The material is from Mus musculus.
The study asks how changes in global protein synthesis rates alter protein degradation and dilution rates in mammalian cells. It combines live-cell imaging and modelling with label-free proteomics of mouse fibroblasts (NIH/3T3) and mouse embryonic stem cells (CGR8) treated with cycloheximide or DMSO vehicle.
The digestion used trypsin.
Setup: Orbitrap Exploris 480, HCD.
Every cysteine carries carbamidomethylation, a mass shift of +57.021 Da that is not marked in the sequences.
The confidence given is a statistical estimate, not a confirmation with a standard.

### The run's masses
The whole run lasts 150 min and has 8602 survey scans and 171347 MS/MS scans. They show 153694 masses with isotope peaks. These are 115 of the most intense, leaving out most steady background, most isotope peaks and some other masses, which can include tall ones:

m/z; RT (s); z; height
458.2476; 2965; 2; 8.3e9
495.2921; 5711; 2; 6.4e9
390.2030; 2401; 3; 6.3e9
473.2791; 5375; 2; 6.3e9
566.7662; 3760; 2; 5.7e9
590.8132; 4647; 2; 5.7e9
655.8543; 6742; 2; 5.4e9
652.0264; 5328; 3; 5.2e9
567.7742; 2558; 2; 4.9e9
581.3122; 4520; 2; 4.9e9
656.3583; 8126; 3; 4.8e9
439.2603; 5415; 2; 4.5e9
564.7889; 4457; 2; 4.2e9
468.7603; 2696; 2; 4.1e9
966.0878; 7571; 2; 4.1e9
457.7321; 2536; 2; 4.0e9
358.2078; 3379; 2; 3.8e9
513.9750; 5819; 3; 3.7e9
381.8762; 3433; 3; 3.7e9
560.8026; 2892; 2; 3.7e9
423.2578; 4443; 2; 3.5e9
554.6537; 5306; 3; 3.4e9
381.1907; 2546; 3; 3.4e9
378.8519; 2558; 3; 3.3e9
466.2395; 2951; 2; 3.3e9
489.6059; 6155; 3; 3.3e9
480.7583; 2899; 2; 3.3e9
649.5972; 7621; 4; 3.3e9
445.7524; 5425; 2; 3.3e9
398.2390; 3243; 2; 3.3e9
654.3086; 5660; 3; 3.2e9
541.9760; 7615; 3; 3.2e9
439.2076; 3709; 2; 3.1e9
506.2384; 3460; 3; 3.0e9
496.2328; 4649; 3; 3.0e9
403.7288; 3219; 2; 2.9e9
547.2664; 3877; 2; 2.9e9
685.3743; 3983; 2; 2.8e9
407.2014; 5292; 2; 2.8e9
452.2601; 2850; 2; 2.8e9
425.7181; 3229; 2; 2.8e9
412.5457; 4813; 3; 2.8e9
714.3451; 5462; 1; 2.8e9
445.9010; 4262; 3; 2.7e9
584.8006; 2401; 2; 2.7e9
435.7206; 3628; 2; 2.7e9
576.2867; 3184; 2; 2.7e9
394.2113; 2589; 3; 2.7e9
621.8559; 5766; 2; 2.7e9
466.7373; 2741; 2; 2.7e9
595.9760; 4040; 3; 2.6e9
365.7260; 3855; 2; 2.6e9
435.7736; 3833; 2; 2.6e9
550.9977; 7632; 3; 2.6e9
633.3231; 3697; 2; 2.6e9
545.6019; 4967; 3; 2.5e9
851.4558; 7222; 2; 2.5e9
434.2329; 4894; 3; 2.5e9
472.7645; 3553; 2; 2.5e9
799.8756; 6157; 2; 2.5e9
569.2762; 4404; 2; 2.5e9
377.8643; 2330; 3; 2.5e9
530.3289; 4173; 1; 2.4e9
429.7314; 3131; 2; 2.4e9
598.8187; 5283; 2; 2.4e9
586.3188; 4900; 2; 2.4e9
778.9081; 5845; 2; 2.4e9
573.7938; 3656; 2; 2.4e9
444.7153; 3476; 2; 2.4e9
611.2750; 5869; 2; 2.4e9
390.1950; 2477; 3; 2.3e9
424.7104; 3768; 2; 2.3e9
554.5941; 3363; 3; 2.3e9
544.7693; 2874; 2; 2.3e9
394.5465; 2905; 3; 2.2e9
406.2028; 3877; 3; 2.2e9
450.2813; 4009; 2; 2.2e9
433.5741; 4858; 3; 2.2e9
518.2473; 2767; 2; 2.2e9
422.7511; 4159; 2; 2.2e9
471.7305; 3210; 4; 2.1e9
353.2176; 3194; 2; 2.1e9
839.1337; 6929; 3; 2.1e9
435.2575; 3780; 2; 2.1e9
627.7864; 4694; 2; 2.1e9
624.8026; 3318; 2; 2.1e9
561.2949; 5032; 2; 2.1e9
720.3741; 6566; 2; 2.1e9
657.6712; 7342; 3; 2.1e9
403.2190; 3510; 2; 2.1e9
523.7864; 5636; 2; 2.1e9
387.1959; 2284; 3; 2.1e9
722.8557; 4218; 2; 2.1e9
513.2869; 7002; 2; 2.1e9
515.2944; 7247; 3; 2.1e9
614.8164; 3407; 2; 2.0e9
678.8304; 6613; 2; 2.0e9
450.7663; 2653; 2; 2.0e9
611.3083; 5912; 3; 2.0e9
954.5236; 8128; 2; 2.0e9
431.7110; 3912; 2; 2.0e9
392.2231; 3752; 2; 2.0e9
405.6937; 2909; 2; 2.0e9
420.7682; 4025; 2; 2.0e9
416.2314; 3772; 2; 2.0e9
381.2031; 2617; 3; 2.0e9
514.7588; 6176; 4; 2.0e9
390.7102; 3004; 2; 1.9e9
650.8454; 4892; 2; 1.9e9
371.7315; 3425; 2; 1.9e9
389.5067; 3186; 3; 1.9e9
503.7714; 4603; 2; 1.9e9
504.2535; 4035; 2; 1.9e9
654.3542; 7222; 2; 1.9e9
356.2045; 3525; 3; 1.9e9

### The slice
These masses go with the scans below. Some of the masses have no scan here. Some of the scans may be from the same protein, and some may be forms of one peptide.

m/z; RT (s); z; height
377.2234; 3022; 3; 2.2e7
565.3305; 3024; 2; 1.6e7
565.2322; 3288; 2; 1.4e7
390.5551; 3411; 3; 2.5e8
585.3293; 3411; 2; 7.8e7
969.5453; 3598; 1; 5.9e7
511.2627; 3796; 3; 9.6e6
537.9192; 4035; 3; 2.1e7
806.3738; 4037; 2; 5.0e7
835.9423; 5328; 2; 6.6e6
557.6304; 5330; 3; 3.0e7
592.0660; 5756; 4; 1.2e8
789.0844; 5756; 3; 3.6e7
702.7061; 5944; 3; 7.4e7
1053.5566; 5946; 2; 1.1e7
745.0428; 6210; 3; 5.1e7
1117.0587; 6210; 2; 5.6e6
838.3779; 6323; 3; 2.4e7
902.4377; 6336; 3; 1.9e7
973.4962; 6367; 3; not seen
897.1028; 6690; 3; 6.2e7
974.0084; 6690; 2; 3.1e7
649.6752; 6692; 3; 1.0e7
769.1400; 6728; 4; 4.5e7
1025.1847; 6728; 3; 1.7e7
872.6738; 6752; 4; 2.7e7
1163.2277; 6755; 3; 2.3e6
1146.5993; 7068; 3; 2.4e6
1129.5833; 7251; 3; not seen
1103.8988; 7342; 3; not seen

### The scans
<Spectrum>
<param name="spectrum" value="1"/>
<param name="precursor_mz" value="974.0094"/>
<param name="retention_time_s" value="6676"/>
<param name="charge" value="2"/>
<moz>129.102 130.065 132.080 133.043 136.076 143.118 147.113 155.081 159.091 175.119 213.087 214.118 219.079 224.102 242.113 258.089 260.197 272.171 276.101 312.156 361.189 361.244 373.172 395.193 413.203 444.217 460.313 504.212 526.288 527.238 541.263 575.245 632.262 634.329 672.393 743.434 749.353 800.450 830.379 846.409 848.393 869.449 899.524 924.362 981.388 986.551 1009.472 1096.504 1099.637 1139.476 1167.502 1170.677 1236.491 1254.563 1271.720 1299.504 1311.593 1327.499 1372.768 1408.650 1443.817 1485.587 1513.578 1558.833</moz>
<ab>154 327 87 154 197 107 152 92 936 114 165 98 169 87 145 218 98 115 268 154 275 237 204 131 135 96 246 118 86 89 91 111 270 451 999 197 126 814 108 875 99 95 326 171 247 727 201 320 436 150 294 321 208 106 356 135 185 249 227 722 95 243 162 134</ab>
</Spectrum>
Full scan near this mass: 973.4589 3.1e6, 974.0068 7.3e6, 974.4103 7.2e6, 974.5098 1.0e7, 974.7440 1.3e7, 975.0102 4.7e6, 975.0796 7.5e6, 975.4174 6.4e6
Putative peptide: MSGIDATTALSVGAPDVTLK (confident, 99%)
From: AHNAK nucleoprotein (Ahnak, E9Q616)
Identified fragments: 129.102 = y1-H2O, 147.113 = y1, 213.087 = int PD, 219.079 = b2, 258.089 = b3-H2O, 260.197 = y2, 276.101 = b3, 312.156 = int PDV, 361.244 = y3, 373.172 = int SGID, 413.203 = int PDVT, 460.313 = y4, 504.212 = b5, 526.288 = int PDVTL, 575.245 = b6, 672.393 = y6, 743.434 = y7, 800.450 = y8, 830.379 = b9-H2O, 899.524 = y9, 986.551 = y10, 1099.637 = y11, 1170.677 = y12, 1271.720 = y13, 1372.768 = y14, 1443.817 = y15, 1558.833 = y16
Probable second peptide in the scan: TRDGSDYEGWCWPGSASYPDFTNPR (3+, m/z 974.41): 175.119 = y1, 272.171 = y2, 632.262 = b6, 634.329 = y5, 749.353 = y6, 846.409 = y7, 981.388 = b9, 1009.472 = y8, 1096.504 = y9, 1311.593 = y12, 1327.499 = b11, 1408.650 = y13, 1513.578 = b12

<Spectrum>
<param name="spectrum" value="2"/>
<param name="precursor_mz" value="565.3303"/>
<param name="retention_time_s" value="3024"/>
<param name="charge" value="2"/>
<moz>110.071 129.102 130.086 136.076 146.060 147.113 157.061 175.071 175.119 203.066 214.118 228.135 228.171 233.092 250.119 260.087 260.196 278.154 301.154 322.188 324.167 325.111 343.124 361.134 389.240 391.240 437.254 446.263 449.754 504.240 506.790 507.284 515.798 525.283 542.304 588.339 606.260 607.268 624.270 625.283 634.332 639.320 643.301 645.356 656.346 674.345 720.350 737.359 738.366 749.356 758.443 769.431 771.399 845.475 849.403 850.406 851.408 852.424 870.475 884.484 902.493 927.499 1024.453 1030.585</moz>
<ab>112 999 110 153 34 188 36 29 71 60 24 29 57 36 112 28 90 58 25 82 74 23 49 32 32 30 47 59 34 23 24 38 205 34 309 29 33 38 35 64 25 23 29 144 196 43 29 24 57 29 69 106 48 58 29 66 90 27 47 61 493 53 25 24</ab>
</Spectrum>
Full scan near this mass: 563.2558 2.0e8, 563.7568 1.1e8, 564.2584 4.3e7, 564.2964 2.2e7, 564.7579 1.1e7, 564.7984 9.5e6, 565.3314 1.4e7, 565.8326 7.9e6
Putative peptide: VKGSLGAAGELK (confident, 99%)
From: AHNAK nucleoprotein (Ahnak, E9Q616)
Identified fragments: 129.102 = y1-H2O, 130.086 = y1-NH3, 147.113 = y1, 228.171 = b2, 260.196 = y2, 389.240 = y3, 446.263 = y4, 506.790 = y11-H2O^2, 507.284 = y11-NH3^2, 515.798 = y11^2, 588.339 = y6, 645.356 = y7, 758.443 = y8, 845.475 = y9, 870.475 = b10, 884.484 = y10-H2O, 902.493 = y10, 1030.585 = y11

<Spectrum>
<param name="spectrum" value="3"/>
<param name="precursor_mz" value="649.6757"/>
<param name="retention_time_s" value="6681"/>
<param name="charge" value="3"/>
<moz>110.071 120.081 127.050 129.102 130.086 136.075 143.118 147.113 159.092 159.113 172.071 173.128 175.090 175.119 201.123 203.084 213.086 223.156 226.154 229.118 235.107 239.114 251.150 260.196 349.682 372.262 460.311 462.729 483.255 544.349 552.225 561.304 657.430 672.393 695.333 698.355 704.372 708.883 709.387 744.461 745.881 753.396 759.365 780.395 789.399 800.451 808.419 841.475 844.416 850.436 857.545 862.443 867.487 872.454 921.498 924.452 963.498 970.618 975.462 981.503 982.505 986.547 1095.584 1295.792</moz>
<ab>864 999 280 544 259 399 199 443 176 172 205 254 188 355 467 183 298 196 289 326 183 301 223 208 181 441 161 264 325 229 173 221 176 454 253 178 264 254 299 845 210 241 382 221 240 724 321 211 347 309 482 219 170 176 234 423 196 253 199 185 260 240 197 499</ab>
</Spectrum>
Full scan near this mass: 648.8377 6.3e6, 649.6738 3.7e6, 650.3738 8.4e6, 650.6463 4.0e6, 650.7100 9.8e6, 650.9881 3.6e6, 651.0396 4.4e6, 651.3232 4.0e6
The same neutral mass as scan 1, at another charge and at about the same time. The peaks in common include that scan's y1, y2, y4, y6, y8 and y10.
Putative peptide: MSGIDATTALSVGAPDVTLK (probable, 90%)
From: AHNAK nucleoprotein (Ahnak, E9Q616)
Identified fragments: 129.102 = y1-H2O, 130.086 = y1-NH3, 147.113 = y1, 260.196 = y2, 460.311 = y4, 672.393 = y6, 800.451 = y8, 986.547 = y10
Probable second peptide in the scan: GNPSGIQPDLLISLTAPKK (3+, m/z 650.38): 172.071 = b2, 372.262 = y3, 657.430 = y6, 744.461 = y7, 857.545 = y8, 1295.792 = y12

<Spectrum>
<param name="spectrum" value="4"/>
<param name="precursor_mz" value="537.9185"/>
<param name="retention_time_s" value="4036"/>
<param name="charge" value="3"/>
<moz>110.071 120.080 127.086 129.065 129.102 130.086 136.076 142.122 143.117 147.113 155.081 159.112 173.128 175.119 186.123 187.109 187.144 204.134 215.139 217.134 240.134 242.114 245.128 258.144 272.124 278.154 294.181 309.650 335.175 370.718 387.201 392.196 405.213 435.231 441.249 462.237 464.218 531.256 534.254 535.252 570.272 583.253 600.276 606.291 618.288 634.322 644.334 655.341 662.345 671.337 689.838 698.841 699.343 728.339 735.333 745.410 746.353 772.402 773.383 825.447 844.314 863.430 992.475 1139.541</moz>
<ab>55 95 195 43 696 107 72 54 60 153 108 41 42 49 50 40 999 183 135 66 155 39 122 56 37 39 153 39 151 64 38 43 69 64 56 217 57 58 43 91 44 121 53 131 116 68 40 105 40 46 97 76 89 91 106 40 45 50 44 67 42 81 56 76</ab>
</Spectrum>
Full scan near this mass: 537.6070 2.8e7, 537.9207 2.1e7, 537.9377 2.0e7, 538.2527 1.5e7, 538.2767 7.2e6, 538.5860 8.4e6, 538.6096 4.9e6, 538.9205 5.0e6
Putative peptide: GPSLKGDLGASS[Phospho]PSMK (probable, 90%); or GPSLKGDLGAS[Phospho]SPSMK (unlikely, 5%)
From: AHNAK nucleoprotein (Ahnak, E9Q616)
Identified fragments (first sequence): 127.086 = a2, 129.102 = y1-H2O, 130.086 = y1-NH3, 147.113 = y1, 155.081 = b2, 242.114 = b3, 278.154 = y2, 309.650 = y6-H3PO4^2, 462.237 = y4, 531.256 = y5-H3PO4, 618.288 = y6-H3PO4, 655.341 = b7, 746.353 = y8-H3PO4, 825.447 = b9

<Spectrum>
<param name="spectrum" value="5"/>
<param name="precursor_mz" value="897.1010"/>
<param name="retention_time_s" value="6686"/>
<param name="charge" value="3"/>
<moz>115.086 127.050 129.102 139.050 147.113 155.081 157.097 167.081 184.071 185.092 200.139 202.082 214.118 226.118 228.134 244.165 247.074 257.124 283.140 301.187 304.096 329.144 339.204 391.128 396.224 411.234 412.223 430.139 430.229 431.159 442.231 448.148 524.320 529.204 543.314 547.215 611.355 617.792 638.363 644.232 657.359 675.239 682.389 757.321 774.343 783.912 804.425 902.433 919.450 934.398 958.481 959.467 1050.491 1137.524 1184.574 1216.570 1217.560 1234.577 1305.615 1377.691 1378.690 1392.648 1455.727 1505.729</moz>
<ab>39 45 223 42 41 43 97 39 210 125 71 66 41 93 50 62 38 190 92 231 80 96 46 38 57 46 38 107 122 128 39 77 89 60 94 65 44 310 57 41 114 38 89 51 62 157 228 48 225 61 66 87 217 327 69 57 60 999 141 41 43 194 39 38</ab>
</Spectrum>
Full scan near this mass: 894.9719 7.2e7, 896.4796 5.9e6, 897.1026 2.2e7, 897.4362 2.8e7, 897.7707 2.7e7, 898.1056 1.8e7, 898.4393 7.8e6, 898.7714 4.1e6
Putative peptide: GSGMDVNLKGPQISAPSMDFNLEGPK (confident, 99%)
From: AHNAK nucleoprotein (Ahnak, E9Q616)
Identified fragments: 127.050 = b2-H2O, 129.102 = y1-H2O, 147.113 = y1, 155.081 = int GP, 157.097 = int PS-CO, 167.081 = int PS-H2O, 184.071 = b3-H2O, 185.092 = int PS, 200.139 = int NL-CO, 202.082 = b3, 214.118 = int VN, 226.118 = int PQ, 228.134 = int NL, 244.165 = y2, 247.074 = int MD, 283.140 = int GPQ, 301.187 = y3, 304.096 = int GMD, 329.144 = int DVN, 339.204 = int PQI, 391.128 = int SGMD, 396.224 = int GPQI, 411.234 = int KGPQ, 412.223 = y4-H2O, 430.139 = b5-H2O, 430.229 = y4, 431.159 = int PSMD, 442.231 = int DVNL, 448.148 = b5, 529.204 = b6-H2O, 543.314 = y5, 547.215 = b6, 617.792 = y11^2, 644.232 = b7-NH3, 657.359 = y6, 757.321 = b8-NH3, 774.343 = b8, 804.425 = y7, 902.433 = b9, 919.450 = y8, 958.481 = y18^2, 959.467 = b10, 1050.491 = y9, 1137.524 = y10, 1184.574 = b12, 1216.570 = y11-H2O, 1217.560 = y11-NH3, 1234.577 = y11, 1305.615 = y12, 1392.648 = y13, 1455.727 = b15, 1505.729 = y14

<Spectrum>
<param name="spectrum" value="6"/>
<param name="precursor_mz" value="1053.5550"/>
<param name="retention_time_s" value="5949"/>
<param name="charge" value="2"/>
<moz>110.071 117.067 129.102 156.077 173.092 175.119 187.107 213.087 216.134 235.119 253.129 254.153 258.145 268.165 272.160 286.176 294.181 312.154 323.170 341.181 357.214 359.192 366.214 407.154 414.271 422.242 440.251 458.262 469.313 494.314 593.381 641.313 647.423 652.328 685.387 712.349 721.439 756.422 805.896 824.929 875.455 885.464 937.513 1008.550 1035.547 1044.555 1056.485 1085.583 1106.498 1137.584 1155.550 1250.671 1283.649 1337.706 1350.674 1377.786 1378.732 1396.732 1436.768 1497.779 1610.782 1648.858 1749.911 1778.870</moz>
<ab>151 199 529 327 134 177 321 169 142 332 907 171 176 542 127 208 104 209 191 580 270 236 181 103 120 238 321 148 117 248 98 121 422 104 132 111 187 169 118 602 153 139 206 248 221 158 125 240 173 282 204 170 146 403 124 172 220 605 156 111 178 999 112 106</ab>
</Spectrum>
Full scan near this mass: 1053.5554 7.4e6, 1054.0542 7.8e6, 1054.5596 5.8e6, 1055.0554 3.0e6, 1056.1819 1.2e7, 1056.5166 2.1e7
Putative peptide: VSVATPDVSLEASEGAVKLPH (confident, 99%)
From: AHNAK nucleoprotein (Ahnak, E9Q616)
Identified fragments: 110.071 = imm. H, 156.077 = y1, 173.092 = int AT, 187.107 = b2, 213.087 = int PD, 235.119 = y2-H2O, 253.129 = y2, 258.145 = int SVA, 268.165 = b3-H2O, 272.160 = int VAT, 286.176 = b3, 312.154 = int PDV, 357.214 = b4, 359.192 = int SVAT, 366.214 = y3, 440.251 = b5-H2O, 458.262 = b5, 494.314 = y4, 593.381 = y5, 641.313 = int PDVSLE, 652.328 = b7-H2O, 721.439 = y7, 824.929 = y16^2, 875.455 = y17^2, 937.513 = y9, 1008.550 = y10, 1044.555 = precursor-H2O^2, 1137.584 = y11, 1250.671 = y12, 1337.706 = y13, 1436.768 = y14, 1648.858 = y16, 1749.911 = y17

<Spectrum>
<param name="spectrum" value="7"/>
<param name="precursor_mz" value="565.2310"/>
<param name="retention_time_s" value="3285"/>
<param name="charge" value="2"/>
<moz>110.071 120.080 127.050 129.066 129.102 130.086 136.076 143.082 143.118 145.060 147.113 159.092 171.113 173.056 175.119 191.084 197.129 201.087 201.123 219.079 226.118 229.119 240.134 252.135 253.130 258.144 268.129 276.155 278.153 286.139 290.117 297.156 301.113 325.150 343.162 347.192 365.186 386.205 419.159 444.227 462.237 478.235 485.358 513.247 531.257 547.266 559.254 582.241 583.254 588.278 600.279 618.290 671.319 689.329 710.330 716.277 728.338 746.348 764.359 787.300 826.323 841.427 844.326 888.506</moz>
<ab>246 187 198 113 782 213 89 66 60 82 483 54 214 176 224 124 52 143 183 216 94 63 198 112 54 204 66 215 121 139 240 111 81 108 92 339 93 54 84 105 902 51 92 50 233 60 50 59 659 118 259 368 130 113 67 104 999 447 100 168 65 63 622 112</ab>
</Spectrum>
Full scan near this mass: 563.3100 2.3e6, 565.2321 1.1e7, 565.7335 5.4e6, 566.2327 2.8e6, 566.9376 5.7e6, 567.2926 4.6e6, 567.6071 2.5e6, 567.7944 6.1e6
Compared with scan 4, the neutral mass is about 482.29 Da lighter. Recurring here: scan 4's y1, y2 and y4. Moved by the same mass: that scan's b7 to 173.056 (b2 here), b9 to 343.162 (b4 here).
Putative peptide: GDLGASS[Phospho]PSMK (confident, 98%)
From: AHNAK nucleoprotein (Ahnak, E9Q616)
Identified fragments: 129.102 = y1-H2O, 130.086 = y1-NH3, 145.060 = a2, 147.113 = y1, 173.056 = b2, 258.144 = a3, 268.129 = b3-H2O, 278.153 = y2, 286.139 = b3, 325.150 = b4-H2O, 343.162 = b4, 365.186 = y3, 444.227 = y4-H2O, 462.237 = y4, 531.257 = y5-H3PO4, 618.290 = y6-H3PO4, 689.329 = y7-H3PO4, 746.348 = y8-H3PO4, 787.300 = y7, 826.323 = y8-H2O, 844.326 = y8

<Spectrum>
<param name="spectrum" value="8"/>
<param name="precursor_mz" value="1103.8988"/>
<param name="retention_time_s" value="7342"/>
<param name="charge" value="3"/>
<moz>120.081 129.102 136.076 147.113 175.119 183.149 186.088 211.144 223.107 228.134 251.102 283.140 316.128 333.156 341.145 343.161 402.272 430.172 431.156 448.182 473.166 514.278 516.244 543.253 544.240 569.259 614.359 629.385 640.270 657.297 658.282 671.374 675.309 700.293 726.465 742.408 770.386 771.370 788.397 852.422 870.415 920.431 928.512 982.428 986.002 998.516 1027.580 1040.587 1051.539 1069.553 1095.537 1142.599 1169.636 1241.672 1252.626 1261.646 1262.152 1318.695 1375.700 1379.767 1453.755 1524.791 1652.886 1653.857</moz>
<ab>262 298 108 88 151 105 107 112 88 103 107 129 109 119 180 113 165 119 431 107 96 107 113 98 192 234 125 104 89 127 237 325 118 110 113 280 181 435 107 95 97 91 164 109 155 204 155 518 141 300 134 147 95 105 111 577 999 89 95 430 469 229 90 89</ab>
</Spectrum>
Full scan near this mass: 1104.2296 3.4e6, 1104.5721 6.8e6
Putative peptide: QGFDLNIPGGEIDTSLKAPDVDVSVAGPDAALK (confident, 99%)
From: AHNAK nucleoprotein (Ahnak, E9Q616)
Identified fragments: 120.081 = imm. F, 129.102 = y1-H2O, 147.113 = y1, 183.149 = int IP-CO, 186.088 = b2, 211.144 = int IP, 228.134 = int LN, 316.128 = b3-NH3, 333.156 = b3, 341.145 = int PGGE, 343.161 = int DLN, 402.272 = y4, 430.172 = b4-H2O, 431.156 = b4-NH3, 448.182 = b4, 543.253 = b5-H2O, 544.240 = b5-NH3, 569.259 = int PGGEID, 657.297 = b6-H2O, 658.282 = b6-NH3, 671.374 = y7, 675.309 = b6, 742.408 = y8, 770.386 = b7-H2O, 771.370 = b7-NH3, 788.397 = b7, 928.512 = y10, 1027.580 = y11, 1142.599 = y12, 1241.672 = y13, 1261.646 = y26^2, 1262.152 = y26^2 iso1, 1453.755 = y15, 1524.791 = y16, 1652.886 = y17

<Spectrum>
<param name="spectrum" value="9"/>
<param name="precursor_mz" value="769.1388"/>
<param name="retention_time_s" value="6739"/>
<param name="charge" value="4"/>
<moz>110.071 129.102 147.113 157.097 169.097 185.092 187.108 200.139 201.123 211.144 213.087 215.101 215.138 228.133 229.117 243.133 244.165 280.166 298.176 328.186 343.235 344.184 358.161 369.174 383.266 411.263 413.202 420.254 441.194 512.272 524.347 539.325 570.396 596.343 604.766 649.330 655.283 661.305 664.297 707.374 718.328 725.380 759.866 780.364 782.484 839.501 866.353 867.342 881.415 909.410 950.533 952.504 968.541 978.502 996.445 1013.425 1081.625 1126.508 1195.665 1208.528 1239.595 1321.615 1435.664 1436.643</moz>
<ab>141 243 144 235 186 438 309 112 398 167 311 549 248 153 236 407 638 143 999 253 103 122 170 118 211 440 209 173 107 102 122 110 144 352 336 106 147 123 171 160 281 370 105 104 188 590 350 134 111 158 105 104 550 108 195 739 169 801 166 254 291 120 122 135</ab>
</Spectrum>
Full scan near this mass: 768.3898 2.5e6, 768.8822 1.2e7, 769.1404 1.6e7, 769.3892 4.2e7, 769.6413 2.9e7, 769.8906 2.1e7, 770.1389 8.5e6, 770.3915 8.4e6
Putative peptide: VDLETPSLDVHMESPDINIEGPDVKVPK (probable, 90%)
From: AHNAK nucleoprotein (Ahnak, E9Q616)
Identified fragments: 110.071 = imm. H, 129.102 = y1-H2O, 147.113 = y1, 187.108 = a2, 215.101 = b2, 244.165 = y2, 280.166 = int PSL-H2O, 298.176 = int PSL, 328.186 = b3, 343.235 = y3, 344.184 = int LET, 358.161 = int DLE, 369.174 = int GPDV, 413.202 = int PSLD, 420.254 = y8^2, 512.272 = int PSLDV, 570.396 = y5, 649.330 = int PSLDVH, 782.484 = y7, 839.501 = y8, 950.533 = y9-H2O, 968.541 = y9, 1081.625 = y10, 1195.665 = y11

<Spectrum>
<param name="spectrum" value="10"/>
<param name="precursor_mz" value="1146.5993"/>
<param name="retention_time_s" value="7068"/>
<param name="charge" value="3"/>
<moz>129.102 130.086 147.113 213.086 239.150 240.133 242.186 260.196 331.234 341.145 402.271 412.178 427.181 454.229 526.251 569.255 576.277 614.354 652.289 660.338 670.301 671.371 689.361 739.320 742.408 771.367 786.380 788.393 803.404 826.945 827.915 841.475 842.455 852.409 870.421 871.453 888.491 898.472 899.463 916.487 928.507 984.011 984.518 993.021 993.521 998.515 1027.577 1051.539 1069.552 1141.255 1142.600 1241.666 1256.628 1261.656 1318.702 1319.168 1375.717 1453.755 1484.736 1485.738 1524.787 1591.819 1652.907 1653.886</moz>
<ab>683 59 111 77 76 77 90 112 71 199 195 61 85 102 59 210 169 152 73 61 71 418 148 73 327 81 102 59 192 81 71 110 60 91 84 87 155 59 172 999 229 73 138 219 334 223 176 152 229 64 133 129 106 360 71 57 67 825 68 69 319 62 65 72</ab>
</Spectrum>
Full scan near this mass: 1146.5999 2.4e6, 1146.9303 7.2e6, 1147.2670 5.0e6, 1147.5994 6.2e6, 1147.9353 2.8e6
Relative to scan 8, the neutral mass is about 128.10 Da heavier. The peaks in common include that scan's y8, y10, y11, y12, y13, y15, y16 and y26^2. Shifted by that mass: that scan's b4 to 576.277 (b5 here), b6 to 803.404 (b7 here), b7 to 916.487 (b8 here).
Putative peptide: KQGFDLNIPGGEIDTSLKAPDVDVSVAGPDAALK (confident, 99%)
From: AHNAK nucleoprotein (Ahnak, E9Q616)
Identified fragments: 129.102 = y1-H2O, 130.086 = y1-NH3, 147.113 = y1, 213.086 = int PD, 239.150 = b2-H2O, 240.133 = b2-NH3, 242.186 = y2-H2O, 260.196 = y2, 331.234 = y3, 341.145 = int PGGE, 402.271 = y4, 427.181 = int PDVD, 454.229 = int PGGEI, 526.251 = int PDVDV, 569.255 = int PGGEID, 576.277 = b5, 614.354 = y6, 671.371 = y7, 689.361 = b6, 742.408 = y8, 786.380 = b7-NH3, 803.404 = b7, 826.945 = y17^2, 841.475 = y9, 888.491 = a8, 898.472 = b8-H2O, 899.463 = b8-NH3, 916.487 = b8, 928.507 = y10, 984.011 = b19-H2O^2, 984.518 = b19-H2O^2 iso1, 993.021 = b19^2, 993.521 = b19^2 iso1, 1027.577 = y11, 1142.600 = y12, 1241.666 = y13, 1256.628 = b12, 1261.656 = y26^2, 1453.755 = y15, 1484.736 = b14, 1485.738 = b14 iso1, 1524.787 = y16

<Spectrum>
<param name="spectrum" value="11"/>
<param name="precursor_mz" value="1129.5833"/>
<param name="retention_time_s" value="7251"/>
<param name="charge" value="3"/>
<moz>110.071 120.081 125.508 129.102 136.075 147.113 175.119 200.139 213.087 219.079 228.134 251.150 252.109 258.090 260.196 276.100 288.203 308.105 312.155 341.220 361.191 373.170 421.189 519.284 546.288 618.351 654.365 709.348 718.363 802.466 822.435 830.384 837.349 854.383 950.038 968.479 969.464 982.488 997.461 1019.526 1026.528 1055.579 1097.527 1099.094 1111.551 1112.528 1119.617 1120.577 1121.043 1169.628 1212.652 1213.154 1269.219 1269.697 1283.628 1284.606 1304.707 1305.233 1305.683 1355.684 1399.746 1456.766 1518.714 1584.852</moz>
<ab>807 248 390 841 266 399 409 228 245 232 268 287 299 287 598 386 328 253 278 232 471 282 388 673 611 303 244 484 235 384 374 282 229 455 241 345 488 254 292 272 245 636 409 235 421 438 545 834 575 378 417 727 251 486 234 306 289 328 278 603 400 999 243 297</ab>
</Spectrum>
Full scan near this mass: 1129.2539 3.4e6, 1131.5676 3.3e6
Putative peptide: MSGIDATTALSVGAPDVTLKGPSLQGDLAVSGDIK as its M+2 isotope (probable, 90%)
From: AHNAK nucleoprotein (Ahnak, E9Q616)
Identified fragments: 129.102 = y1-H2O, 147.113 = y1, 219.079 = b2, 228.134 = int VGA, 258.090 = b3-H2O, 260.196 = y2, 276.100 = b3, 312.155 = int PDV, 373.170 = int SGID, 519.284 = y5, 618.351 = y6, 802.466 = y8, 830.384 = b9-H2O, 1055.579 = y21^2, 1119.617 = y23^2, 1212.652 = y25^2, 1213.154 = y25^2 iso1, 1269.219 = y26^2, 1283.628 = b27-NH3^2, 1304.707 = y27^2, 1399.746 = y14, 1456.766 = y15, 1584.852 = y16

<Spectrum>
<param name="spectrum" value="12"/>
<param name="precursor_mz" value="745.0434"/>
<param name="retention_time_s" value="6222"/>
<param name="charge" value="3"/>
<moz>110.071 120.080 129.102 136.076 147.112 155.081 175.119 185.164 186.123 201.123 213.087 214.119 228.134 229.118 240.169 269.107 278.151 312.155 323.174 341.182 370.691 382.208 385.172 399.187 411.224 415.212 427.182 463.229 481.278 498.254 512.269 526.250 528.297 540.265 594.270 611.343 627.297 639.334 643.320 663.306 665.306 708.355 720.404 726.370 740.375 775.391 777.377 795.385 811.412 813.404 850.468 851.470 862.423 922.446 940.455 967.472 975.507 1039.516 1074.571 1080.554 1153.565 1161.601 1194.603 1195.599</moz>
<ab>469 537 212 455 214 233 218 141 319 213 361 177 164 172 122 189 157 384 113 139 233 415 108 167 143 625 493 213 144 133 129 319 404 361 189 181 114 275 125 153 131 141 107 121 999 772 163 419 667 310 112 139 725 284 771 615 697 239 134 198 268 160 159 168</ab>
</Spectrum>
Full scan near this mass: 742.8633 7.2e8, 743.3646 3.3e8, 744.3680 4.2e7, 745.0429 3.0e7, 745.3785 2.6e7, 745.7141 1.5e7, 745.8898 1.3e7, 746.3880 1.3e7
Putative peptide: VPDVDISSPGINVEAPDIHMK (likely, 70%); or PVDVDISSPGINVEAPDIHMK (unlikely, 30%)
From: AHNAK nucleoprotein (Ahnak, E9Q616), if the peptide is right
Identified fragments (first sequence): 110.071 = imm. H, 129.102 = y1-H2O, 147.112 = y1, 155.081 = int PG, 186.123 = int NV-CO, 213.087 = int PD, 214.119 = int NV, 228.134 = int IN, 229.118 = int DI, 269.107 = int HM, 278.151 = y2, 312.155 = b3, 370.691 = y6^2, 382.208 = int PGIN, 411.224 = b4, 415.212 = y3, 427.182 = int PDVD, 463.229 = int PDIH, 481.278 = int PGINV, 498.254 = a5, 526.250 = b5, 528.297 = y4, 540.265 = int PDVDI, 594.270 = int PDIHM, 611.343 = a6, 627.297 = int PDVDIS, 639.334 = b6, 643.320 = y5, 708.355 = b7-H2O, 726.370 = b7, 740.375 = y6, 795.385 = b8-H2O, 811.412 = y7, 813.404 = b8, 922.446 = y8-H2O, 940.455 = y8, 967.472 = b10, 1039.516 = y9, 1080.554 = b11, 1153.565 = y10, 1194.603 = b12, 1195.599 = b12 iso1
Probable second peptide in the scan: LSESVLSPPCFVR (2+, m/z 745.89): 175.119 = y1, 201.123 = b2, 775.391 = y6, 862.423 = y7, 975.507 = y8, 1074.571 = y9, 1161.601 = y10

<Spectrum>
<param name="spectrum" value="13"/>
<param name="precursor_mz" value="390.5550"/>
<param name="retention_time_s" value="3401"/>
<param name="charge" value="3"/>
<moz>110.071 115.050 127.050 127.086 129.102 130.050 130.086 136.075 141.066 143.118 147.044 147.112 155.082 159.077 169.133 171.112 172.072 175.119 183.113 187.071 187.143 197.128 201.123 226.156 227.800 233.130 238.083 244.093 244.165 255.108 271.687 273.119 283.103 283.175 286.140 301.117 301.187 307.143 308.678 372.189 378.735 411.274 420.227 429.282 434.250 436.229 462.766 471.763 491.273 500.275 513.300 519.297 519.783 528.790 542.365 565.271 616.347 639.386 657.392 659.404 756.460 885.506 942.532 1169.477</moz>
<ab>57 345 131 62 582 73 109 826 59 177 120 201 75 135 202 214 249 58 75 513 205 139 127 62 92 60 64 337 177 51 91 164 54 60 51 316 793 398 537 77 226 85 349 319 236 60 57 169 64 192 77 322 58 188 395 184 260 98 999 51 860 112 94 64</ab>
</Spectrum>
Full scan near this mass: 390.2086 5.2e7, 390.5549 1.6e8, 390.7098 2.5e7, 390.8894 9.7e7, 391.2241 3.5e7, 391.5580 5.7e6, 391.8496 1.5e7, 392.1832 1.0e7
Putative peptide: LGGGEVDLKGPK (confident, 99%)
From: AHNAK nucleoprotein (Ahnak, E9Q616)
Identified fragments: 115.050 = int GG, 127.086 = int GP-CO, 129.102 = y1-H2O, 130.086 = y1-NH3, 143.118 = a2, 147.112 = y1, 155.082 = int GP, 159.077 = int GE-CO, 171.112 = b2, 172.072 = int GGG, 187.071 = int GE, 226.156 = y2-H2O, 244.093 = int GGE, 244.165 = y2, 271.687 = y5^2, 283.175 = y3-H2O, 286.140 = int GEV, 301.187 = y3, 378.735 = y7^2, 429.282 = y4, 434.250 = y8-H2O^2, 462.766 = y9-H2O^2, 471.763 = y9^2, 491.273 = y10-H2O^2, 500.275 = y10^2, 519.783 = y11-H2O^2, 528.790 = y11^2, 542.365 = y5, 639.386 = y6-H2O, 657.392 = y6, 756.460 = y7, 885.506 = y8, 942.532 = y9

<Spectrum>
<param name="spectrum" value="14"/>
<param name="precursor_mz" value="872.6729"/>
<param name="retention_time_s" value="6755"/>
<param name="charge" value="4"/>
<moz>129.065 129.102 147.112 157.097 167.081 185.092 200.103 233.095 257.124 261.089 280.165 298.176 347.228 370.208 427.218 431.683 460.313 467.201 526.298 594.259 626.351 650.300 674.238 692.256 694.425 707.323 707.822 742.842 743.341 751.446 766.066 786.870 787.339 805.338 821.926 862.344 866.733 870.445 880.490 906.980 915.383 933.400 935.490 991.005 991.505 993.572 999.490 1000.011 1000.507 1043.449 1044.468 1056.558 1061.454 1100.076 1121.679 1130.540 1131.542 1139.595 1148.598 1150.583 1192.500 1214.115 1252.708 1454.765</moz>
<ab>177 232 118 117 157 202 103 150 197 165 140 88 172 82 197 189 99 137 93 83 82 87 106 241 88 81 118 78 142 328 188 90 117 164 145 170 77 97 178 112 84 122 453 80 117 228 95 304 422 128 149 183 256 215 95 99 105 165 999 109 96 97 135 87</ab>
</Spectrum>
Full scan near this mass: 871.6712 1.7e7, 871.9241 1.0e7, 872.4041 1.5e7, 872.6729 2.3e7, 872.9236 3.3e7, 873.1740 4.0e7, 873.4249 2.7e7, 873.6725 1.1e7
Putative peptide: MEGGSTEIGAQMPSLEGGLSTSDMKLEGPHLSLK (confident, 99%)
From: AHNAK nucleoprotein (Ahnak, E9Q616)
Identified fragments: 129.065 = int GA, 129.102 = y1-H2O, 147.112 = y1, 157.097 = int PS-CO, 167.081 = int PS-H2O, 185.092 = int PS, 200.103 = int AQ, 233.095 = a2, 257.124 = int GAQ, 261.089 = b2, 280.165 = int PSL-H2O, 298.176 = int PSL, 347.228 = y3, 370.208 = int IGAQ, 427.218 = int PSLE, 460.313 = y4, 674.238 = b7-H2O, 692.256 = b7, 694.425 = y6, 751.446 = y7, 766.066 = y22^3, 805.338 = b8, 821.926 = y15^2, 880.490 = y8, 906.980 = y17^2, 915.383 = b10-H2O, 933.400 = b10, 935.490 = y18^2, 991.005 = y19-H2O^2, 991.505 = y19-NH3^2, 993.572 = y9, 1000.011 = y19^2, 1000.507 = y19^2 iso1, 1043.449 = b11-H2O, 1056.558 = y20^2, 1061.454 = b11, 1100.076 = y21^2, 1139.595 = y22-H2O^2, 1148.598 = y22^2, 1192.500 = b12, 1214.115 = y23^2, 1252.708 = y11, 1454.765 = y13
Probable second peptide in the scan: KPDRDDWESGLNAMECALHLEK (3+, m/z 872.07): 526.298 = y4, 870.445 = y7, 999.490 = y8, 1130.540 = y9

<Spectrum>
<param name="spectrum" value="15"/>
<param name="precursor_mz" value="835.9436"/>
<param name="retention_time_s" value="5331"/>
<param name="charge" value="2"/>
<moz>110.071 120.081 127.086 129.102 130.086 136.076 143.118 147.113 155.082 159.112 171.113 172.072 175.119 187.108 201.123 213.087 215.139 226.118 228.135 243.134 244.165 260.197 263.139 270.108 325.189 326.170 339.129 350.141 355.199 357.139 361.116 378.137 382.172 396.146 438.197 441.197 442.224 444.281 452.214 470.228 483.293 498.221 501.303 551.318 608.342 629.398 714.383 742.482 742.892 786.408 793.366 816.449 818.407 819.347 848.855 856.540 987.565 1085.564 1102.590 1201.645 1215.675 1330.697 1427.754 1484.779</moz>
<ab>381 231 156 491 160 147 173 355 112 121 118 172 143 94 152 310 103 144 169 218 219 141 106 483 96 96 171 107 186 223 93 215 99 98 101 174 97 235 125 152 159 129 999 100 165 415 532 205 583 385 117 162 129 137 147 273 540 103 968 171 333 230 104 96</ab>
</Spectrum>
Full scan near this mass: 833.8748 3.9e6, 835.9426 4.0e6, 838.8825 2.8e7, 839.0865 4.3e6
Putative peptide: VSGPDLDMNLKGPSLK (confident, 99%)
From: AHNAK nucleoprotein (Ahnak, E9Q616)
Identified fragments: 127.086 = int GP-CO, 129.102 = y1-H2O, 130.086 = y1-NH3, 147.113 = y1, 155.082 = int GP, 159.112 = a2, 187.108 = b2, 201.123 = int SL, 213.087 = int PD, 226.118 = b3-H2O, 228.135 = int NL, 260.197 = y2, 270.108 = int GPD, 326.170 = int PDL, 355.199 = int GPSL, 357.139 = int SGPD, 361.116 = int DMN, 438.197 = b5-H2O, 441.197 = int PDLD, 444.281 = y4, 483.293 = y5-H2O, 501.303 = y5, 608.342 = y11^2, 629.398 = y6, 714.383 = y13^2, 742.482 = y7, 742.892 = y14^2, 786.408 = y15^2, 987.565 = y9, 1085.564 = y10-NH3, 1102.590 = y10, 1215.675 = y11, 1330.697 = y12, 1427.754 = y13, 1484.779 = y14

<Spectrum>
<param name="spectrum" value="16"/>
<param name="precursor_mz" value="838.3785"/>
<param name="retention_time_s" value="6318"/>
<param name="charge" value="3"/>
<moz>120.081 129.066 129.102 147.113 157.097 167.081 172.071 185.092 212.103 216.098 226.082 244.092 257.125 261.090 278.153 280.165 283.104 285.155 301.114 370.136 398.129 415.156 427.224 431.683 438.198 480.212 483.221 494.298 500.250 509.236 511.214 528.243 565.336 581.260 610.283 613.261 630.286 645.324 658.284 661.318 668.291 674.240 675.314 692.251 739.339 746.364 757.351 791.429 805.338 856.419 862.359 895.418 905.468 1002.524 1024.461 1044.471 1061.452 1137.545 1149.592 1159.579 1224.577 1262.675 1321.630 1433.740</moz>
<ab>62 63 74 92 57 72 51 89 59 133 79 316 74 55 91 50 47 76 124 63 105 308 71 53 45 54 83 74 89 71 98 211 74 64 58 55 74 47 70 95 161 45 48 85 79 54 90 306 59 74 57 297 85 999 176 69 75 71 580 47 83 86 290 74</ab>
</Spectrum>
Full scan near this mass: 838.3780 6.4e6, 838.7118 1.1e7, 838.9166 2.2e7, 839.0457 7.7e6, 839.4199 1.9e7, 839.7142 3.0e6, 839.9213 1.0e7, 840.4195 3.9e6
Compared with scan 14, the neutral mass is about 974.55 Da lighter. The peaks in common include that scan's b2, b7, b8, b11 and y1. Shifted by that mass, divided by the ion's charge: that scan's y11 to 278.153 (y2 here), y13 to 480.212 (y4 here), y22^2 to 661.318 (y13^2 here).
Putative peptide: MEGGSTEIGAQMPSLEGGLSTSDMK (confident, 99%)
From: AHNAK nucleoprotein (Ahnak, E9Q616)
Identified fragments: 129.102 = y1-H2O, 147.113 = y1, 257.125 = int GAQ, 261.090 = b2, 278.153 = y2, 480.212 = y4, 581.260 = y5, 661.318 = y13^2, 668.291 = y6, 674.240 = b7-H2O, 692.251 = b7, 805.338 = b8, 862.359 = b9, 895.418 = y9, 1024.461 = y10, 1061.452 = b11, 1137.545 = y11, 1224.577 = y12, 1321.630 = y13
Probable second peptide in the scan: NEGNIFPNPEATFVK (2+, m/z 838.92): 244.092 = b2, 301.114 = b3, 415.156 = b4, 494.298 = y4, 528.243 = b5, 565.336 = y5, 791.429 = y7, 905.468 = y8, 1002.524 = y9, 1149.592 = y10, 1262.675 = y11, 1433.740 = y13

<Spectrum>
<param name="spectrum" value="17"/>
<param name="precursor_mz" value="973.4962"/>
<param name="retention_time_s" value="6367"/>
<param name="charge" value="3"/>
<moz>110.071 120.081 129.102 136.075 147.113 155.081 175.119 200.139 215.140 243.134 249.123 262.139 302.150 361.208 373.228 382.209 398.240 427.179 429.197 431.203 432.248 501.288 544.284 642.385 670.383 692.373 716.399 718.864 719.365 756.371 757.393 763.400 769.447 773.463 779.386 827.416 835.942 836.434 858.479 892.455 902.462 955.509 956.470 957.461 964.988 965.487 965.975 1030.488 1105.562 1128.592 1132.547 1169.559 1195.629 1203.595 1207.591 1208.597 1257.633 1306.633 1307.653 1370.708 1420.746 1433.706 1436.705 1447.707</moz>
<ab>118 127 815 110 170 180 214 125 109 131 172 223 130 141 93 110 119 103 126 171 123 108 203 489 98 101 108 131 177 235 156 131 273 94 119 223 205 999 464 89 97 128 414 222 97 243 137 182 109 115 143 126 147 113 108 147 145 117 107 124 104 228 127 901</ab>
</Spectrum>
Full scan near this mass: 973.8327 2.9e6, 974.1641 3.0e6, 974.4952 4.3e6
Putative peptide: LEGEIKVPDVDISSPGINVEAPDIHM[Oxidation]K (probable, 90%)
From: AHNAK nucleoprotein (Ahnak, E9Q616)
Identified fragments: 110.071 = imm. H, 129.102 = y1-H2O, 147.113 = y1, 215.140 = a2, 243.134 = b2, 429.197 = b4, 431.203 = y3, 544.284 = y4, 642.385 = a6, 670.383 = b6, 692.373 = y6-CH4SO, 718.864 = y13^2, 719.365 = y13^2 iso1, 756.371 = y6, 769.447 = b7, 827.416 = y7, 892.455 = y8-CH4SO, 1105.562 = y10-CH4SO, 1169.559 = y10, 1195.629 = b11, 1436.705 = y13
Probable second peptide in the scan: MKLQPFATEADVEEALR (2+, m/z 974.49): 175.119 = y1, 373.228 = b3, 501.288 = b4, 902.462 = y8, 1132.547 = y10, 1447.707 = y13

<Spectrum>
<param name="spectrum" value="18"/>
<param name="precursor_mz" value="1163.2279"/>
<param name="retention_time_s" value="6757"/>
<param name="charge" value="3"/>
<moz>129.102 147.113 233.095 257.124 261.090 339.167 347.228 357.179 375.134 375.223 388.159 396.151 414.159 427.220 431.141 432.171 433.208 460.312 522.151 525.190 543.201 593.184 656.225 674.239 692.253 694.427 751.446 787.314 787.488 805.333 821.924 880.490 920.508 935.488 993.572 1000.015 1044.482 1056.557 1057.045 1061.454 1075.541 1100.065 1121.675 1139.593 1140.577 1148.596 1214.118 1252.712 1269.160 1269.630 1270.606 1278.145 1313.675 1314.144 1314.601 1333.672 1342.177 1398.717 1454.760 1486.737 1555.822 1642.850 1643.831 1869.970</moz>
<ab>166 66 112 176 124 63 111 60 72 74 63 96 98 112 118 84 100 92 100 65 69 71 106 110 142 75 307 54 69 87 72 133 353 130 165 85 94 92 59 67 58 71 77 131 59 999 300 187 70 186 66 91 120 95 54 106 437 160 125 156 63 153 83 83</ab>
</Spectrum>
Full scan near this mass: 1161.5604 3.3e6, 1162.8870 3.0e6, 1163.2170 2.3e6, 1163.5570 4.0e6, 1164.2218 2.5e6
Same neutral mass as scan 14, in a different charge state and at about the same time. Recurring here: that scan's y13, y15^2, y18^2, y19^2, y20^2, y21^2, y22^2 and y23^2.
Putative peptide: MEGGSTEIGAQMPSLEGGLSTSDMKLEGPHLSLK (confident, 99%)
From: AHNAK nucleoprotein (Ahnak, E9Q616)
Identified fragments: 129.102 = y1-H2O, 147.113 = y1, 233.095 = a2, 257.124 = int GAQ, 261.090 = b2, 347.228 = y3, 357.179 = int LEGG, 375.134 = b4, 427.220 = int PSLE, 460.312 = y4, 674.239 = b7-H2O, 692.253 = b7, 694.427 = y6, 751.446 = y7, 805.333 = b8, 821.924 = y15^2, 880.490 = y8, 935.488 = y18^2, 993.572 = y9, 1000.015 = y19^2, 1056.557 = y20^2, 1061.454 = b11, 1100.065 = y21^2, 1121.675 = y10, 1139.593 = y22-H2O^2, 1148.596 = y22^2, 1214.118 = y23^2, 1252.712 = y11, 1269.630 = y24-NH3^2, 1278.145 = y24^2, 1313.675 = y25^2, 1333.672 = y26-NH3^2, 1342.177 = y26^2, 1398.717 = y27^2, 1454.760 = y13, 1555.822 = y14, 1642.850 = y15, 1869.970 = y18

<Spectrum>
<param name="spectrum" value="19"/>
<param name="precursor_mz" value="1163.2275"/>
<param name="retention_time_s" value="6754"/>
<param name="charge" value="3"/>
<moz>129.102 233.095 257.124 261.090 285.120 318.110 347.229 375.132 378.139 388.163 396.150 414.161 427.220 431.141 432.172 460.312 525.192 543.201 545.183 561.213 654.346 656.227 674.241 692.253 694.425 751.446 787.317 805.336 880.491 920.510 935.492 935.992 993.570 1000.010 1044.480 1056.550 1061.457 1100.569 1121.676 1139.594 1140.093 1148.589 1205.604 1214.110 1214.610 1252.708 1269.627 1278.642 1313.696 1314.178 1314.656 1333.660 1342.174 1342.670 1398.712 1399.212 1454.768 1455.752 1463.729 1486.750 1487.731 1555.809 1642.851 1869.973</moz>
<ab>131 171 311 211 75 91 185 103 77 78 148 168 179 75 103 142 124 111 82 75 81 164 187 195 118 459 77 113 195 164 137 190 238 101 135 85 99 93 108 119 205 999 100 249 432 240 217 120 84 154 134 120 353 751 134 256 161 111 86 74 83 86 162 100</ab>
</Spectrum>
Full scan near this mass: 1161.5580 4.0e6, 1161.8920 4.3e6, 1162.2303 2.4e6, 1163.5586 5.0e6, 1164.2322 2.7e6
Same precursor as scan 18 and at about the same time. Shared peaks include scan 18's y18, y18^2, y19^2, y20^2, y22^2, y23^2, y26^2 and y27^2.
Putative peptide: MEGGSTEIGAQMPSLEGGLSTSDMKLEGPHLSLK (confident, 99%)
From: AHNAK nucleoprotein (Ahnak, E9Q616)
Identified fragments: 129.102 = y1-H2O, 233.095 = a2, 257.124 = int GAQ, 261.090 = b2, 318.110 = b3, 347.229 = y3, 375.132 = b4, 388.163 = int GAQM, 427.220 = int PSLE, 460.312 = y4, 674.241 = b7-H2O, 692.253 = b7, 694.425 = y6, 751.446 = y7, 805.336 = b8, 880.491 = y8, 935.492 = y18^2, 935.992 = y18^2 iso1, 993.570 = y9, 1000.010 = y19^2, 1056.550 = y20^2, 1061.457 = b11, 1121.676 = y10, 1139.594 = y22-H2O^2, 1140.093 = y22-NH3^2, 1148.589 = y22^2, 1205.604 = y23-NH3^2, 1214.110 = y23^2, 1214.610 = y23^2 iso1, 1252.708 = y11, 1269.627 = y24-NH3^2, 1333.660 = y26-NH3^2, 1342.174 = y26^2, 1342.670 = y26^2 iso1, 1398.712 = y27^2, 1399.212 = y27^2 iso1, 1454.768 = y13, 1555.809 = y14, 1642.851 = y15, 1869.973 = y18

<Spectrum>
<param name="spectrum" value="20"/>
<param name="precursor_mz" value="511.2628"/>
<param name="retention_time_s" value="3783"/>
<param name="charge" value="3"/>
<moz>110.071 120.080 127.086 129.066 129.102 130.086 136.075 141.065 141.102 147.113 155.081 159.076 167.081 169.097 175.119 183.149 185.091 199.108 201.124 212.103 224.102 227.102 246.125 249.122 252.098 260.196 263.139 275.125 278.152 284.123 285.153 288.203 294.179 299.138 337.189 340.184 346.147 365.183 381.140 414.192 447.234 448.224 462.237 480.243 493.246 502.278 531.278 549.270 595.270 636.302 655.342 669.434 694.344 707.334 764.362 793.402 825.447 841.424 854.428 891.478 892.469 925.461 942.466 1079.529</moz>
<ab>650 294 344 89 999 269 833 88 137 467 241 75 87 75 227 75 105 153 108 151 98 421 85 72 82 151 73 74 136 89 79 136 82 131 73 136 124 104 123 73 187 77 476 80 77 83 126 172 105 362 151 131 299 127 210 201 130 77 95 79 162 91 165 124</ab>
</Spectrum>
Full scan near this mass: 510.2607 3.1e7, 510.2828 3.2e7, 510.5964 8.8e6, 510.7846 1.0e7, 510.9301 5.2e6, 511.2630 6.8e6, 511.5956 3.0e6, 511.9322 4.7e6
Compared with scan 4, this peptide measures about 79.97 Da lighter. Recurring here: that scan's b2, b7, b9, y1, y2 and y4.
Putative peptide: GPSLKGDLGASSPSMK (confident, 99%)
From: AHNAK nucleoprotein (Ahnak, E9Q616)
Identified fragments: 127.086 = a2, 129.102 = y1-H2O, 130.086 = y1-NH3, 147.113 = y1, 155.081 = b2, 224.102 = b3-H2O, 278.152 = y2, 337.189 = b4-H2O, 365.183 = y3, 462.237 = y4, 549.270 = y5, 636.302 = y6, 655.342 = b7, 707.334 = y7, 764.362 = y8, 825.447 = b9

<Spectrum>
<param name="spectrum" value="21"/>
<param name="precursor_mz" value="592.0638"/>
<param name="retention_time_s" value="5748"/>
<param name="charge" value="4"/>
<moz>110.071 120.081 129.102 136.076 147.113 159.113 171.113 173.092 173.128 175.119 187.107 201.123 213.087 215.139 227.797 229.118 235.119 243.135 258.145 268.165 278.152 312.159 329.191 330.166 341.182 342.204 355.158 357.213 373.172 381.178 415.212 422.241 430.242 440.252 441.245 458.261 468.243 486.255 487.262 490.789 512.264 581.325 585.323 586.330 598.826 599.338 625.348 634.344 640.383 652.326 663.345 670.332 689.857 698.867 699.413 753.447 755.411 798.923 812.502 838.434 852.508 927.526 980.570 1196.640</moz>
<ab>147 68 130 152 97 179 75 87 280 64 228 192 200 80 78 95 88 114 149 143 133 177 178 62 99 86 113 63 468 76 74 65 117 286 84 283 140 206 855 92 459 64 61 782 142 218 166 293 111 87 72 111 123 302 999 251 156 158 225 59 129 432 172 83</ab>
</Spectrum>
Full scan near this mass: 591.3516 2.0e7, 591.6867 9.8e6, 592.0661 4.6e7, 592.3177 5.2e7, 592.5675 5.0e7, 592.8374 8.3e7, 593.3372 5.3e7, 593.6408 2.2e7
Relative to scan 6, the neutral mass is about 259.13 Da heavier. Recurring here: that scan's b2, b4 and b5. Moved by the same mass: that scan's y1 to 415.212 (y3 here), y2 to 512.264 (y4 here), y3 to 625.348 (y5 here), y4 to 753.447 (y6 here), y5 to 852.508 (y7 here).
Putative peptide: VSVATPDVSLEASEGAVKLPHMK (confident, 99%)
From: AHNAK nucleoprotein (Ahnak, E9Q616)
Identified fragments: 110.071 = imm. H, 129.102 = y1-H2O, 147.113 = y1, 159.113 = a2, 187.107 = b2, 268.165 = b3-H2O, 278.152 = y2, 330.166 = int SLE, 357.213 = b4, 415.212 = y3, 440.252 = b5-H2O, 458.261 = b5, 490.789 = y9^2, 512.264 = y4, 598.826 = y11^2, 625.348 = y5, 634.344 = y12^2, 652.326 = b7-H2O, 670.332 = b7, 689.857 = y13-H2O^2, 698.867 = y13^2, 753.447 = y6, 755.411 = y14^2, 798.923 = y15^2, 838.434 = b9-H2O, 852.508 = y7, 980.570 = y9, 1196.640 = y11
Probable second peptide in the scan: SGIDILVGTPGR (2+, m/z 592.84): 175.119 = y1, 258.145 = b3, 329.191 = y3, 373.172 = b4, 430.242 = y4, 486.255 = b5, 487.262 = y5, 586.330 = y6, 599.338 = b6, 699.413 = y7, 812.502 = y8, 927.526 = y9

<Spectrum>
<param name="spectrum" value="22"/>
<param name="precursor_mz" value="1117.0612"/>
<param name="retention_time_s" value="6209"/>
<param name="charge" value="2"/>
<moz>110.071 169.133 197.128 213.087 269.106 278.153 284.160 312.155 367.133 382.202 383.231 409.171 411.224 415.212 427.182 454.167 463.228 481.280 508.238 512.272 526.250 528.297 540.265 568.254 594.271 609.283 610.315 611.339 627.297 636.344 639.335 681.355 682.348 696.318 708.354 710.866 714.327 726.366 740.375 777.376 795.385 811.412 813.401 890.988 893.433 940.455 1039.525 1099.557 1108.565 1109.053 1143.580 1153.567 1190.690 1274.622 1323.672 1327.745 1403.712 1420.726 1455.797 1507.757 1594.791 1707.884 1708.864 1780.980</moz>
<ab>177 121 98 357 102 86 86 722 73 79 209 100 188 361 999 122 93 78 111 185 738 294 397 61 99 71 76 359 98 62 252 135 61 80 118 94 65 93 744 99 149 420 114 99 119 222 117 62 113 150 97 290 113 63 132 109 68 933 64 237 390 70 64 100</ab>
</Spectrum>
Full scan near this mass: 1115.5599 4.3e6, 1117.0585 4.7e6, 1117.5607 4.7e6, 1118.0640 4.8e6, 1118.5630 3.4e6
Putative peptide: VPDVDISSPGINVEAPDIHMK (confident, 99%)
From: AHNAK nucleoprotein (Ahnak, E9Q616)
Identified fragments: 110.071 = imm. H, 169.133 = a2, 197.128 = b2, 213.087 = int PD, 269.106 = int HM, 278.153 = y2, 284.160 = a3, 312.155 = b3, 383.231 = a4, 411.224 = b4, 415.212 = y3, 427.182 = int PDVD, 463.228 = int PDIH, 481.280 = int PGINV, 508.238 = b5-H2O, 526.250 = b5, 528.297 = y4, 540.265 = int PDVDI, 594.271 = int PDIHM, 610.315 = int PGINVE, 611.339 = a6, 627.297 = int PDVDIS, 639.335 = b6, 708.354 = b7-H2O, 710.866 = y13^2, 726.366 = b7, 740.375 = y6, 795.385 = b8-H2O, 811.412 = y7, 813.401 = b8, 940.455 = y8, 1039.525 = y9, 1153.567 = y10, 1323.672 = y12, 1420.726 = y13, 1507.757 = y14, 1594.791 = y15, 1707.884 = y16

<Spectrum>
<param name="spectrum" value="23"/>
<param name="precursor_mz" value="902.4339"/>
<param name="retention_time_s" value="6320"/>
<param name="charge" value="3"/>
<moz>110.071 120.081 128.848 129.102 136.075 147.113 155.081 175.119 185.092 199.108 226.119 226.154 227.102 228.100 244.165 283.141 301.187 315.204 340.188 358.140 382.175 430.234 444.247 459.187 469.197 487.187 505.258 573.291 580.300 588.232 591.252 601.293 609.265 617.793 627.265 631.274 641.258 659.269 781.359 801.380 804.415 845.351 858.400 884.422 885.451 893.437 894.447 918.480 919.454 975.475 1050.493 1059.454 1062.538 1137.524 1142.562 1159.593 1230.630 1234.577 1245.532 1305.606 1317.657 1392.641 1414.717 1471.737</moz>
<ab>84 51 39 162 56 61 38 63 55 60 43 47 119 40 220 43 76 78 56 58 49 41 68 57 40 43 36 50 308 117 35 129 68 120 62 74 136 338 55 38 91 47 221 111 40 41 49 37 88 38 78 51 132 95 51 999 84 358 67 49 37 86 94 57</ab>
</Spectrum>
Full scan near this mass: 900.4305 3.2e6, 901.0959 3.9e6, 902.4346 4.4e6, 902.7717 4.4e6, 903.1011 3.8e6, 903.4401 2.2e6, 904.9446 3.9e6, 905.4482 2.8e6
Relative to scan 5, the neutral mass is about 16.00 Da heavier. Shared peaks include scan 5's y7, y8, y9, y10, y11, y11^2, y12 and y13. Shifted by that mass: scan 5's b15 to 1471.737.
Putative peptide: GSGM[Oxidation]DVNLKGPQISAPSMDFNLEGPK (confident, 99%)
From: AHNAK nucleoprotein (Ahnak, E9Q616)
Identified fragments: 120.081 = imm. F, 129.102 = y1-H2O, 147.113 = y1, 226.154 = y2-H2O, 244.165 = y2, 283.141 = int GPQ, 301.187 = y3, 430.234 = y4, 617.793 = y11^2, 804.415 = y7, 894.447 = y17^2, 919.454 = y8, 1050.493 = y9, 1137.524 = y10, 1234.577 = y11, 1305.606 = y12, 1392.641 = y13, 1471.737 = b15

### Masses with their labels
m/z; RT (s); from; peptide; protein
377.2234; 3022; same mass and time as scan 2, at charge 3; VKGSLGAAGELK; Ahnak
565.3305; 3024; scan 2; VKGSLGAAGELK; Ahnak
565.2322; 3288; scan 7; GDLGASS[Phospho]PSMK; Ahnak
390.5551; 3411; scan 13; LGGGEVDLKGPK; Ahnak
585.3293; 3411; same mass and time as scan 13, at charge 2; LGGGEVDLKGPK; Ahnak
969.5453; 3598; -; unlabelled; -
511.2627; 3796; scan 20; GPSLKGDLGASSPSMK; Ahnak
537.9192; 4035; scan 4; GPSLKGDLGASS[Phospho]PSMK (site uncertain); Ahnak
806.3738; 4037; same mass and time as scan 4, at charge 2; GPSLKGDLGASS[Phospho]PSMK (site uncertain); Ahnak
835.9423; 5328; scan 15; VSGPDLDMNLKGPSLK; Ahnak
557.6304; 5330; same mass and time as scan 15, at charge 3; VSGPDLDMNLKGPSLK; Ahnak
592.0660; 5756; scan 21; VSVATPDVSLEASEGAVKLPHMK; Ahnak
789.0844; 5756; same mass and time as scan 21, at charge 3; VSVATPDVSLEASEGAVKLPHMK; Ahnak
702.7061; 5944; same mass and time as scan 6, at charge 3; VSVATPDVSLEASEGAVKLPH; Ahnak
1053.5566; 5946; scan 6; VSVATPDVSLEASEGAVKLPH; Ahnak
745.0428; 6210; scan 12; VPDVDISSPGINVEAPDIHMK (uncertain); Ahnak, if the peptide is right
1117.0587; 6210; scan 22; VPDVDISSPGINVEAPDIHMK; Ahnak
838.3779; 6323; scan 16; MEGGSTEIGAQMPSLEGGLSTSDMK; Ahnak
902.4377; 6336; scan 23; GSGM[Oxidation]DVNLKGPQISAPSMDFNLEGPK; Ahnak
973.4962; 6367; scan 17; LEGEIKVPDVDISSPGINVEAPDIHM[Oxidation]K; Ahnak
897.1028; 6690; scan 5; GSGMDVNLKGPQISAPSMDFNLEGPK; Ahnak
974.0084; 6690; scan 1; MSGIDATTALSVGAPDVTLK; Ahnak
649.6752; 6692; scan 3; MSGIDATTALSVGAPDVTLK; Ahnak
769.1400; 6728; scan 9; VDLETPSLDVHMESPDINIEGPDVKVPK; Ahnak
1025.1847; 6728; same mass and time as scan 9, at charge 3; VDLETPSLDVHMESPDINIEGPDVKVPK; Ahnak
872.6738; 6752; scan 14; MEGGSTEIGAQMPSLEGGLSTSDMKLEGPHLSLK; Ahnak
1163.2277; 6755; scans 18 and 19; MEGGSTEIGAQMPSLEGGLSTSDMKLEGPHLSLK; Ahnak
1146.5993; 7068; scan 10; KQGFDLNIPGGEIDTSLKAPDVDVSVAGPDAALK; Ahnak
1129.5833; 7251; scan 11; MSGIDATTALSVGAPDVTLKGPSLQGDLAVSGDIK as its M+2 isotope; Ahnak
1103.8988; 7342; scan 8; QGFDLNIPGGEIDTSLKAPDVDVSVAGPDAALK; Ahnak

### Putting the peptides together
- Scans 1, 2, 3, 4, 5, 6, 7, 8, 9, 10, 11, 13, 14, 15, 16, 17, 18, 19, 20, 21, 22 and 23: 17 peptides of AHNAK nucleoprotein (Ahnak, E9Q616). These scans cover residues 4715-4754, 4819-4852, 4893-4919, 5028-5061, 5077-5103, 5127-5161, 5165-5187 and 5215-5252 of its 5656 residues. Scan 12 may belong here too.